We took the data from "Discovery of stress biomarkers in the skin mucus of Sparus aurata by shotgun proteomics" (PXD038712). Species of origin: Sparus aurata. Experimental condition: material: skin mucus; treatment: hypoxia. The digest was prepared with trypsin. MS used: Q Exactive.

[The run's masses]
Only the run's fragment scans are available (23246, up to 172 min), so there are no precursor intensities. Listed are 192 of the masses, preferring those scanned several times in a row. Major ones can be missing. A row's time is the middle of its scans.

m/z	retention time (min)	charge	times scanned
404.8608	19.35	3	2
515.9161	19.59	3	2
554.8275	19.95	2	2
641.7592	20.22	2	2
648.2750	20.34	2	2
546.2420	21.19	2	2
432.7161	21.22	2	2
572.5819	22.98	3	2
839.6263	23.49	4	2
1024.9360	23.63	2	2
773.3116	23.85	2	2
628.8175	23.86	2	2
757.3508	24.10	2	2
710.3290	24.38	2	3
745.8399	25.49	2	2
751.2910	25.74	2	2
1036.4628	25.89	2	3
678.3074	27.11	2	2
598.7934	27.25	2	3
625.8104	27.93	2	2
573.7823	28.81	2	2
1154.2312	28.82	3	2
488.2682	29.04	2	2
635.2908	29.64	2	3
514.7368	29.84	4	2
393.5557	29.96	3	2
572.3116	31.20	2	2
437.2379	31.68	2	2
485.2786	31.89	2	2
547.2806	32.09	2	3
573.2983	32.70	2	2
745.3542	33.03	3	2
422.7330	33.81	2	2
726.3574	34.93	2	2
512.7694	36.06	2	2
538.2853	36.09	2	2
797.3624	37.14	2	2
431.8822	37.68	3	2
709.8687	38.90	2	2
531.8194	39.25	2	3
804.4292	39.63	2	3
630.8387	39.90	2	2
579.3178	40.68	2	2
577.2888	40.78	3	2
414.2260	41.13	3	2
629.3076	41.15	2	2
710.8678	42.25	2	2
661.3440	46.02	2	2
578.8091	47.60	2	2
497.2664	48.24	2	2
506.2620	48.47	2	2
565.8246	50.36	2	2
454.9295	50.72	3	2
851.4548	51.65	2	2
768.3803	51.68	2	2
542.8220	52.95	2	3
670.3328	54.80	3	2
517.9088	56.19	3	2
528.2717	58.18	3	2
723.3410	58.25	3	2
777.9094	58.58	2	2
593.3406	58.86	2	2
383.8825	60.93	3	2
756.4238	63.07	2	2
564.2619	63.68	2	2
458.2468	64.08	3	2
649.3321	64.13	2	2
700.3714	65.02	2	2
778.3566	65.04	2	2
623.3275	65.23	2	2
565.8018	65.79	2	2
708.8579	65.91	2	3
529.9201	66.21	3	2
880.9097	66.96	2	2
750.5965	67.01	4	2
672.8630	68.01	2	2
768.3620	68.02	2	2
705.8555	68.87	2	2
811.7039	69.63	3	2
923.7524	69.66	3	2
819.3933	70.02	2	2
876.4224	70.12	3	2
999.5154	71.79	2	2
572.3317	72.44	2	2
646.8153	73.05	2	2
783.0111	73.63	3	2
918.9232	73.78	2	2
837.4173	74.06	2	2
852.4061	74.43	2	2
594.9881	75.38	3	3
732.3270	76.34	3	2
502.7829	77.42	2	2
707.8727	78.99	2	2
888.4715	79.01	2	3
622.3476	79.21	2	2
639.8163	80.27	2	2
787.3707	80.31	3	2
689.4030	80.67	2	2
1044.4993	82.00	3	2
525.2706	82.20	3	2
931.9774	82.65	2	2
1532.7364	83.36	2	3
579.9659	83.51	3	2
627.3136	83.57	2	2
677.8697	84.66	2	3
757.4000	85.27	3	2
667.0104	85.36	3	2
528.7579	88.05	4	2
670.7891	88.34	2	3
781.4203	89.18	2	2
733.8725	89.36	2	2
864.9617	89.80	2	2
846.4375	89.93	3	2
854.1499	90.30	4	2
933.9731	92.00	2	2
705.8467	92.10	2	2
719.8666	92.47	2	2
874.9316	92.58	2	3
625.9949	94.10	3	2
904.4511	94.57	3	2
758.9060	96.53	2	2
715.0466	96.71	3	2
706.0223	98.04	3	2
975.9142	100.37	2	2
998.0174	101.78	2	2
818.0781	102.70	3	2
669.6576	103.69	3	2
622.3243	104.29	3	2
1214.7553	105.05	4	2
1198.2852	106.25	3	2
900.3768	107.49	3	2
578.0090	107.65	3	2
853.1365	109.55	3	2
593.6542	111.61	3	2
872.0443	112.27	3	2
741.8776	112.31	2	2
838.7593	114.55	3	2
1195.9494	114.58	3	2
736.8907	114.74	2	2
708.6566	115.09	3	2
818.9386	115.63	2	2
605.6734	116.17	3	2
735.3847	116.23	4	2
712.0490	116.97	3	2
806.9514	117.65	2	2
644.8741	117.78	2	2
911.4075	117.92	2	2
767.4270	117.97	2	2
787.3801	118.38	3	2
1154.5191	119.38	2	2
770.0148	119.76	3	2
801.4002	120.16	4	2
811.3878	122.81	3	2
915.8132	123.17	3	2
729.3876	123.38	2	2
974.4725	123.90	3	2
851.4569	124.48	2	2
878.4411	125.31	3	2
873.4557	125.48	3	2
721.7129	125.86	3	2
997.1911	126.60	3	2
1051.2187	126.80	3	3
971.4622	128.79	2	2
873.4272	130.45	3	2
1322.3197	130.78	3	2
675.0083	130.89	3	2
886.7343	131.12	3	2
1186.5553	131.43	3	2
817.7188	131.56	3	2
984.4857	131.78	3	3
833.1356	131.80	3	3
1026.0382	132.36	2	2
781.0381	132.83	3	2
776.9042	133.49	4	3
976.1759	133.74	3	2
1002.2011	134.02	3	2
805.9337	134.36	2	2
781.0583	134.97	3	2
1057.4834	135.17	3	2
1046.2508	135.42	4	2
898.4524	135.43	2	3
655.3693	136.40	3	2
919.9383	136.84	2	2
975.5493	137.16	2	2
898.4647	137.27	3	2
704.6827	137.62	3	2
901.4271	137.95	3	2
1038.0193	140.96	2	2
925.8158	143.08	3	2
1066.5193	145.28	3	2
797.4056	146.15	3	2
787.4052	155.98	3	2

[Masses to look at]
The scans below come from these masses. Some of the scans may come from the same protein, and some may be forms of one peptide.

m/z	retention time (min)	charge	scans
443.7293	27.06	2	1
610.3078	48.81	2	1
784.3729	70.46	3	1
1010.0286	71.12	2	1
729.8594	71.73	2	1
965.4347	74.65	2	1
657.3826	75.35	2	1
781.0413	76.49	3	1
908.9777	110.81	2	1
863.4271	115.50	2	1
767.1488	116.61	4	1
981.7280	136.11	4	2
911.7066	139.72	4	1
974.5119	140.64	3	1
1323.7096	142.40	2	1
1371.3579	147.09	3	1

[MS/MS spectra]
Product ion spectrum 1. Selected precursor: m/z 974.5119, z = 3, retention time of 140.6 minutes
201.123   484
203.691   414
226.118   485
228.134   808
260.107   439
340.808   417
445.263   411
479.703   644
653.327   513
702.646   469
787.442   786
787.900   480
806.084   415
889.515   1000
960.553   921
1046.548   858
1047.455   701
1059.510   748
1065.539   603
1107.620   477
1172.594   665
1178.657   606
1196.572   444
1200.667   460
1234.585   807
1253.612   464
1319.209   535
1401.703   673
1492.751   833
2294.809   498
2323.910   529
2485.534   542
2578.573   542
Potential peptides:
#1 KAGLTLNDMDLVEVNEAFAPQYLAVAK as its M+1 isotope [60%]
Assigned peaks: {"889.515": "y8", "960.553": "y9", "1059.510": "b10", "1172.594": "b11", "1178.657": "y11", "201.123": "y2-NH3", "1107.620": "y10", "445.263": "y8^2+"}

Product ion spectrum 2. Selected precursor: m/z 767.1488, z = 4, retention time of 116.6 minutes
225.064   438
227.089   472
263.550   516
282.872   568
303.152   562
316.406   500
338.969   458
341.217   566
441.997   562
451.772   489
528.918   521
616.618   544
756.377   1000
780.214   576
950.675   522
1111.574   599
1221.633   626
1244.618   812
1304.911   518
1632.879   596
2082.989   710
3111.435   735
Potential peptides: unidentified

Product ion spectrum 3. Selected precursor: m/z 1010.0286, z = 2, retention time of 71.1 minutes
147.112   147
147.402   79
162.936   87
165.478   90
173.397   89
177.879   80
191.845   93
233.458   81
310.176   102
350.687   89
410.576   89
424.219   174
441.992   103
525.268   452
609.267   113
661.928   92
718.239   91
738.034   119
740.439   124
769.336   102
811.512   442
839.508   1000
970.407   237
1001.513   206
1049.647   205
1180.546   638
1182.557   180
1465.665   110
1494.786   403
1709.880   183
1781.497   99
Potential peptides:
#1 RVLSGGGLVPIGGSEDTGGYK [90%]
Assigned peaks: {"839.508": "b9", "1180.546": "y12", "525.268": "y5", "811.512": "a9", "1494.786": "b16", "970.407": "y10", "1001.513": "prec-NH3^2+", "1049.647": "b11", "1709.880": "b19", "424.219": "y4", "147.112": "y1", "740.439": "b8", "769.336": "y7", "310.176": "y2"}

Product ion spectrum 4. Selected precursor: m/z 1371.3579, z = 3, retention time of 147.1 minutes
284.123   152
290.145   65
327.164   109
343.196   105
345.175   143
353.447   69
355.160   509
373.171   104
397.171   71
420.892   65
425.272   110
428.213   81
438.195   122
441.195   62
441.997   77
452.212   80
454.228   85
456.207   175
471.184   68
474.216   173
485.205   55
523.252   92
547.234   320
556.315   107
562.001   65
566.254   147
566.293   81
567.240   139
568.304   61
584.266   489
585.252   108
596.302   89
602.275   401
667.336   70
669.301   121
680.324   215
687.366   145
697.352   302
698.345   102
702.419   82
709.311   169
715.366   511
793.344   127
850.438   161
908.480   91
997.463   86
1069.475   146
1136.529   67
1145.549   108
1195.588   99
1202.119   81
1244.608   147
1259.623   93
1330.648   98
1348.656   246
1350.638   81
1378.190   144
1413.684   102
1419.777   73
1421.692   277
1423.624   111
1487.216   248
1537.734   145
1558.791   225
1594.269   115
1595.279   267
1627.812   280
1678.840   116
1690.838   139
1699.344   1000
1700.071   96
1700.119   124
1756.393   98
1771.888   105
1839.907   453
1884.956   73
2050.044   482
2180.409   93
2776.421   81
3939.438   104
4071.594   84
Potential peptides:
#1 N[+0.9840]GSITQIPILTMPNDDITHPIPDLTGYITEGQVYIDR [90%]
Assigned peaks: {"1699.344": "y30^2+", "715.366": "b7", "355.160": "b4-H2O", "584.266": "b6-H2O", "2050.044": "y18", "1839.907": "y16", "602.275": "b6", "697.352": "b7-H2O", "1627.812": "y14", "1421.692": "y25^2+", "1487.216": "y26^2+", "1558.791": "b29-NH3^2+", "456.207": "b5-H2O", "474.216": "b5", "850.438": "y7", "1537.734": "y27^2+", "687.366": "a7", "345.175": "a4", "1690.838": "y30-NH3^2+", "1594.269": "y28^2+", "425.272": "int. PILT", "585.252": "b6-NH3", "556.315": "int. PILTM", "343.196": "int. ITQ", "373.171": "b4", "1413.684": "y12", "908.480": "b9-NH3", "566.293": "y4", "290.145": "y2"}

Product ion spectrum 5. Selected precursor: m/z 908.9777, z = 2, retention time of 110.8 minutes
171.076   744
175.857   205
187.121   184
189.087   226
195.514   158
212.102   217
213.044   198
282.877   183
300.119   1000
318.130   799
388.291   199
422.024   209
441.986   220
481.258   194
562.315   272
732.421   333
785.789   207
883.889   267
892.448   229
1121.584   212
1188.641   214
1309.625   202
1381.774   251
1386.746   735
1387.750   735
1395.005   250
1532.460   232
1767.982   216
Potential peptides:
#1 STELPTDELVAVSSQIK [90%]
Assigned peaks: {"300.119": "b3-H2O", "318.130": "b3", "171.076": "b2-H2O", "1387.750": "y13 isotope", "1386.746": "y13", "732.421": "y7", "562.315": "y5", "189.087": "b2", "1188.641": "y11"}

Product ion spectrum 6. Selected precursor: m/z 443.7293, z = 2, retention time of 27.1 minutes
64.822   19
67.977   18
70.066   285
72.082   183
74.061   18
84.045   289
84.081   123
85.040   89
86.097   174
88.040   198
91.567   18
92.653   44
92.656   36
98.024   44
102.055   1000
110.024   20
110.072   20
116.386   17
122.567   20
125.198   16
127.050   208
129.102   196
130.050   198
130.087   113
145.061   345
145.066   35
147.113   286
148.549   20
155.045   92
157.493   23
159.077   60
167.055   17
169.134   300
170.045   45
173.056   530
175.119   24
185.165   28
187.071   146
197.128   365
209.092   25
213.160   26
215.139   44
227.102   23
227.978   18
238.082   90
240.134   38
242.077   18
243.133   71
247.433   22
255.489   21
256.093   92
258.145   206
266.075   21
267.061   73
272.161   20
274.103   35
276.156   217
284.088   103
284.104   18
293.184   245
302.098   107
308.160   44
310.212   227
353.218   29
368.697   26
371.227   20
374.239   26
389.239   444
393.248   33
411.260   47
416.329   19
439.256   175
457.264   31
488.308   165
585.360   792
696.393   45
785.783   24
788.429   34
Potential peptides:
#1 DGEPVLEK [99%]
Assigned peaks: {"102.055": "Imm-E", "585.360": "y5", "173.056": "b2", "389.239": "y3", "197.128": "int. PV", "145.061": "a2", "169.134": "int. PV-CO", "84.045": "Imm-E-H2O", "147.113": "y1", "70.066": "Imm-P", "293.184": "y5^2+", "310.212": "int. PVL", "276.156": "y2", "258.145": "y2-H2O", "88.040": "a1", "129.102": "y1-H2O", "72.082": "Imm-V", "439.256": "int. EPVL", "86.097": "Imm-L/I", "488.308": "y4", "187.071": "int. GE", "84.081": "Imm-K-NH3", "130.087": "y1-NH3", "302.098": "b3", "284.088": "b3-H2O", "155.045": "b2-H2O", "243.133": "int. LE", "159.077": "int. GE-CO", "696.393": "y6-H2O", "215.139": "int. LE-CO", "274.103": "a3", "185.165": "int. VL-CO", "213.160": "int. VL", "209.092": "int. EP-H2O", "227.102": "int. EP", "371.227": "y3-H2O"}

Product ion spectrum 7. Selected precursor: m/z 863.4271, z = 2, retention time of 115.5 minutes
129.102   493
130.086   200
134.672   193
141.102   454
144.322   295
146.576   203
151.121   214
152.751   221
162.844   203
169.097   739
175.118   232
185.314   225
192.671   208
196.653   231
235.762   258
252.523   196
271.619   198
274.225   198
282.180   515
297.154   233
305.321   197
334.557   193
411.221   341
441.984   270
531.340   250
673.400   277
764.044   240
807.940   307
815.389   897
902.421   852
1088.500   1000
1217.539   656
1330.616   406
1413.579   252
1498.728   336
Potential peptides:
#1 AGVPALEWSPLEDEGR [90%]
Assigned peaks: {"1088.500": "y9", "815.389": "y7", "902.421": "y8", "1217.539": "y10", "282.180": "int. PAL", "1330.616": "y11", "411.221": "int. PALE", "1498.728": "y13", "175.118": "y1"}

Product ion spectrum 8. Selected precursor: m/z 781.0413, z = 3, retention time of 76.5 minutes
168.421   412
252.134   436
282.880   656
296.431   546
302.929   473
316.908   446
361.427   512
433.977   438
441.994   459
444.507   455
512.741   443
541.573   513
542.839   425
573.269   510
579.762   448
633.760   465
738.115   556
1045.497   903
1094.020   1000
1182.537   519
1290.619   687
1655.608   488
Potential peptides:
#1 GPPPNLSDC[+57.0215]IGNVDSRAESIDK [60%]
Assigned peaks: {"1094.020": "y20^2+", "1045.497": "y19^2+", "1290.619": "y12", "252.134": "b3"}

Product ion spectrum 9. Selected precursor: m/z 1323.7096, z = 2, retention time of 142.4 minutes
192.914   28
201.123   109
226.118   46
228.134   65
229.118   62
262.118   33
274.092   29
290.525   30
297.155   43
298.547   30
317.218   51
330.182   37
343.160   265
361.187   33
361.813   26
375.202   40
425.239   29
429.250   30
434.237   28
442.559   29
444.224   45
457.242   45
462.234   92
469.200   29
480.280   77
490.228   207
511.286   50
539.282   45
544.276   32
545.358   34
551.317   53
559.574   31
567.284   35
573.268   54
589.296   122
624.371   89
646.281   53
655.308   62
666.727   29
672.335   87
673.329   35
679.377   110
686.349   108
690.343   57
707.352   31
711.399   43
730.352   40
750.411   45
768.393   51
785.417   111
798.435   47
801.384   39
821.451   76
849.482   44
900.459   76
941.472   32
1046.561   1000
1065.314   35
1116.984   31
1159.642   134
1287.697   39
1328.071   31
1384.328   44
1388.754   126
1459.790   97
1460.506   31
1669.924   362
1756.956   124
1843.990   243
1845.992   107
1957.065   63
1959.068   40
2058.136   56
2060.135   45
Potential peptides:
#1 DLNFVTISSPLATQIPQAAGAAYAVK [99%]
Assigned peaks: {"1046.561": "y11", "1669.924": "y17", "343.160": "b3", "1843.990": "y19", "490.228": "b4", "1159.642": "y12", "1388.754": "y14", "1756.956": "y18", "589.296": "b5", "785.417": "b7-H2O", "679.377": "y7", "201.123": "a2", "1459.790": "y15", "462.234": "a4", "624.371": "int. PLATQI", "672.335": "b6-H2O", "480.280": "y4", "821.451": "y9", "228.134": "int. LN", "1957.065": "y20", "229.118": "b2", "690.343": "b6", "2058.136": "y21", "551.317": "y5", "317.218": "y3", "511.286": "int. PLATQ", "226.118": "int. PQ", "750.411": "y8", "297.155": "int. PQA", "375.202": "int. LNF", "1287.697": "y13", "262.118": "int. NF", "361.187": "int. NFV"}

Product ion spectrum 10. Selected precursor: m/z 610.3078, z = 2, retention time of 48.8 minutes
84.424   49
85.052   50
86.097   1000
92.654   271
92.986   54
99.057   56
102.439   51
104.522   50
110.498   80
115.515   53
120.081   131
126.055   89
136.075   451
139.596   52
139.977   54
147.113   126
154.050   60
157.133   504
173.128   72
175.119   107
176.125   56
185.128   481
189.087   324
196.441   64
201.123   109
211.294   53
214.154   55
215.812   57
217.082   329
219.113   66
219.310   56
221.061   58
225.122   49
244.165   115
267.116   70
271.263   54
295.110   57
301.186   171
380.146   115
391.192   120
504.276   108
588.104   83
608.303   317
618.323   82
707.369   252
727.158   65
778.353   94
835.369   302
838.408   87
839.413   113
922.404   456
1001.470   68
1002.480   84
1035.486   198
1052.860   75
Potential peptides:
#1 ALLSGC[+57.0215]NLSER [99%]
Assigned peaks: {"86.097": "Imm-L/I", "157.133": "a2", "185.128": "b2", "922.404": "y8", "835.369": "y7", "1035.486": "y9", "391.192": "y3", "201.123": "int. LS", "504.276": "y4", "175.119": "y1", "778.353": "y6", "618.323": "y5", "173.128": "int. LS-CO"}
Likely co-fragmented peptide: SEYMVGSYGPK/2 at m/z 609.28, with y1 147.113, b2 217.082, y2 244.165, y3 301.186, b3 380.146, y6 608.303, y7 707.369, y8 838.408, y9 1001.470

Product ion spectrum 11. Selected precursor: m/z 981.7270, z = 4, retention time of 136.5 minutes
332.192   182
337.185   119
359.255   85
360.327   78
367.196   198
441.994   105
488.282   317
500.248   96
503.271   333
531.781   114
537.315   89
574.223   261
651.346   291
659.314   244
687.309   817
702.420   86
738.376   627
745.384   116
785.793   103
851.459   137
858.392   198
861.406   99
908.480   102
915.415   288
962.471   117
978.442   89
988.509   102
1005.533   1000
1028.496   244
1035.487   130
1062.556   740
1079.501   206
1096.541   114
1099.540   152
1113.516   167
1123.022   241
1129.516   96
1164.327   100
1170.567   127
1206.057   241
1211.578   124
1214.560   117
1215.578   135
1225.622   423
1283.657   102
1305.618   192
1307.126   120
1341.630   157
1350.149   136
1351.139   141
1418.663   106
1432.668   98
Potential peptides: unassigned

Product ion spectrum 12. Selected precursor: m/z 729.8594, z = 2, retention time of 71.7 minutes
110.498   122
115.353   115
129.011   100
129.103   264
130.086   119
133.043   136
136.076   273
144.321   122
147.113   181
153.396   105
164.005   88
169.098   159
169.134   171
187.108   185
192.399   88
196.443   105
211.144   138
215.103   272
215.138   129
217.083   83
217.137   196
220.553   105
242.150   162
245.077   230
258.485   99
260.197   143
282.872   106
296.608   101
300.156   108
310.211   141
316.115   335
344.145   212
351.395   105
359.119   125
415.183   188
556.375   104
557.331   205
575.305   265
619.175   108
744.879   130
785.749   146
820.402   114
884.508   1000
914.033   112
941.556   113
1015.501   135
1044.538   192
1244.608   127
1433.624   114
Potential peptides:
#1 VDEAC[+57.0215]PLVAEDLK [99%]
Assigned peaks: {"884.508": "y8", "316.115": "int. DEA", "215.103": "b2", "575.305": "y5", "129.103": "y1-H2O", "344.145": "b3", "1044.538": "y9", "415.183": "b4", "187.108": "a2", "147.113": "y1", "260.197": "y2", "310.211": "int. PLV", "133.043": "Imm-C(cam)", "1244.608": "y11", "130.086": "y1-NH3", "300.156": "int. VAE"}

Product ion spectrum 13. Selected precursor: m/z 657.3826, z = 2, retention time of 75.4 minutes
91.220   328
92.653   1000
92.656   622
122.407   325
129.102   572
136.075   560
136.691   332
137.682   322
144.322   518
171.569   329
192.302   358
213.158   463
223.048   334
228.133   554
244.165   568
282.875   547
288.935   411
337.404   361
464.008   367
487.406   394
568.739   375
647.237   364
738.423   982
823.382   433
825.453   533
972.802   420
Potential peptides:
#1 VLYLSPQPQLR [90%]
Assigned peaks: {"738.423": "y6", "136.075": "Imm-Y", "825.453": "y7", "213.158": "b2"}

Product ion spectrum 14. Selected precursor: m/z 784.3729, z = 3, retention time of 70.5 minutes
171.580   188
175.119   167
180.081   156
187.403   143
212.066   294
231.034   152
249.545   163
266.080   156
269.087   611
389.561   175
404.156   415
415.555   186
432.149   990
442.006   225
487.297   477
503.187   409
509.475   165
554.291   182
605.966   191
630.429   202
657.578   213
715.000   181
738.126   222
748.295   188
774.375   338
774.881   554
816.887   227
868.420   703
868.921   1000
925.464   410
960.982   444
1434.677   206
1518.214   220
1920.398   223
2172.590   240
Potential peptides:
#1 N[-17.0265]NGYAISTPTNEQYRGDGIAAR [20%]
#2 NN[-17.0265]GYAISTPTNEQYRGDGIAAR [20%]
Assigned peaks (best match): {"868.921": "y16^2+ isotope", "432.149": "b4", "868.420": "y16^2+", "269.087": "b3", "774.881": "y14^2+ isotope", "487.297": "y5", "404.156": "a4", "503.187": "b5", "774.375": "y14^2+", "212.066": "b2", "175.119": "y1"}

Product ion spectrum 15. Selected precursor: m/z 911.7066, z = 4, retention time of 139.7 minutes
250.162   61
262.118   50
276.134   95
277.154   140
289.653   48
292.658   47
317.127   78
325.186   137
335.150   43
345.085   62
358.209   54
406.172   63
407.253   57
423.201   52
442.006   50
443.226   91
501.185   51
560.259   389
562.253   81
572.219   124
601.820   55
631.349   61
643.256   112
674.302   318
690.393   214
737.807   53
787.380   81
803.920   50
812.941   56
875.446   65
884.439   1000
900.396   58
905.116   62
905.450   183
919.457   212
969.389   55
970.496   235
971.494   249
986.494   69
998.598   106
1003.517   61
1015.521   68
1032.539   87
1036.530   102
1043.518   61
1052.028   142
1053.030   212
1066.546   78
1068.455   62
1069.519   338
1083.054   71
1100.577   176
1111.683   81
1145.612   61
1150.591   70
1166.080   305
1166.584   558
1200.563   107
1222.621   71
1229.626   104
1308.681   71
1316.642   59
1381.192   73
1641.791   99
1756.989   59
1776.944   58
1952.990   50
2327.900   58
Potential peptides:
#1 VFNGSGKPIDRGPSVLAEDYLDIMGQPINPQC[+57.0215]R [90%]
Assigned peaks: {"884.439": "y7", "1166.584": "b22^2+ isotope", "560.259": "y4", "1069.519": "y9", "674.302": "y5", "1166.080": "b22^2+", "970.496": "b19^2+", "1052.028": "b20^2+", "277.154": "int. YL", "325.186": "int. PIN", "1200.563": "y10", "787.380": "y6", "562.253": "b6", "317.127": "int. MGQ", "1308.681": "b13-NH3", "1222.621": "b23^2+", "1015.521": "b10", "406.172": "int. FNGS", "1043.518": "b20-NH3^2+", "1316.642": "b25^2+", "812.941": "b16^2+", "262.118": "int. FN", "335.150": "y2"}

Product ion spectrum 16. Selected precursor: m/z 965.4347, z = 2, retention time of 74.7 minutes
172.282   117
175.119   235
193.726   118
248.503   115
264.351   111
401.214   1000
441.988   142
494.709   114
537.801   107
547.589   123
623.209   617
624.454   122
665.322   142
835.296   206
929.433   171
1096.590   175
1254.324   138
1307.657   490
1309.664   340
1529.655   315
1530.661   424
Potential peptides:
#1 GMEPADPDAPVLAAGDPER, carrying a sodium ion in place of a proton (+21.982 Da) at an undetermined site [40%]
Assigned peaks: {"401.214": "y3", "623.209": "b6", "1307.657": "y13", "1530.661": "b16 isotope", "1529.655": "b16", "175.119": "y1", "835.296": "b8"}

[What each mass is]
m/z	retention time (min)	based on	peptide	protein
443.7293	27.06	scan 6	DGEPVLEK	Uncharacterized oxidoreductase YjmC-like (A0A671UD72)
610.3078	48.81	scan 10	ALLSGC[+57.0215]NLSER	NACHT domain-containing protein (A0A671WF72)
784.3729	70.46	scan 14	N[-17.0265]NGYAISTPTNEQYRGDGIAAR (only a guess)	BCKDHA, if the peptide is right
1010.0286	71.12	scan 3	RVLSGGGLVPIGGSEDTGGYK	Uncharacterized oxidoreductase YjmC-like (A0A671UD72)
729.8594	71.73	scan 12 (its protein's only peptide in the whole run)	VDEAC[+57.0215]PLVAEDLK	Interferon induced protein 44c2 (A0A671V8G9) (rests on one peptide)
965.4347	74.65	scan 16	GMEPADPDAPVLAAGDPER with a sodium ion in place of a proton (+21.982 Da); the site is not settled (only a guess)	Uncharacterized oxidoreductase YjmC-like (A0A671UD72), if the peptide is right
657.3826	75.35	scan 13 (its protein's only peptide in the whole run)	VLYLSPQPQLR	leng9 (rests on one peptide)
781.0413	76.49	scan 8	GPPPNLSDC[+57.0215]IGNVDSRAESIDK (uncertain)	CHMP5, if the peptide is right
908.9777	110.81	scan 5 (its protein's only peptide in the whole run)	STELPTDELVAVSSQIK	ESYT1 (rests on one peptide)
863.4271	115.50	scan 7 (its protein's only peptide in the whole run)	AGVPALEWSPLEDEGR	TBC1D17 (rests on one peptide)
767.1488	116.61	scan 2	unknown	-
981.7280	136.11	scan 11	unknown	-
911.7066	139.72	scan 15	VFNGSGKPIDRGPSVLAEDYLDIMGQPINPQC[+57.0215]R	atp6v1ba
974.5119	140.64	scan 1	KAGLTLNDMDLVEVNEAFAPQYLAVAK as its M+1 isotope (uncertain)	ACAA2, if the peptide is right
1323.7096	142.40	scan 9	DLNFVTISSPLATQIPQAAGAAYAVK	BCKDHA
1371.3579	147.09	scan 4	N[+0.9840]GSITQIPILTMPNDDITHPIPDLTGYITEGQVYIDR	atp6v1ba

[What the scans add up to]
- Scans 3 and 6: 2 peptides of Uncharacterized oxidoreductase YjmC-like (LOC115587339, A0A671UD72). These scans cover residues 67-74 and 216-236 of its 362 residues. Scan 16 may belong here too.
- Scans 4 and 15: 2 peptides of Vacuolar proton pump subunit B (atp6v1ba, A0A671UXZ1). These scans cover residues 122-154 and 336-372 of its 503 residues.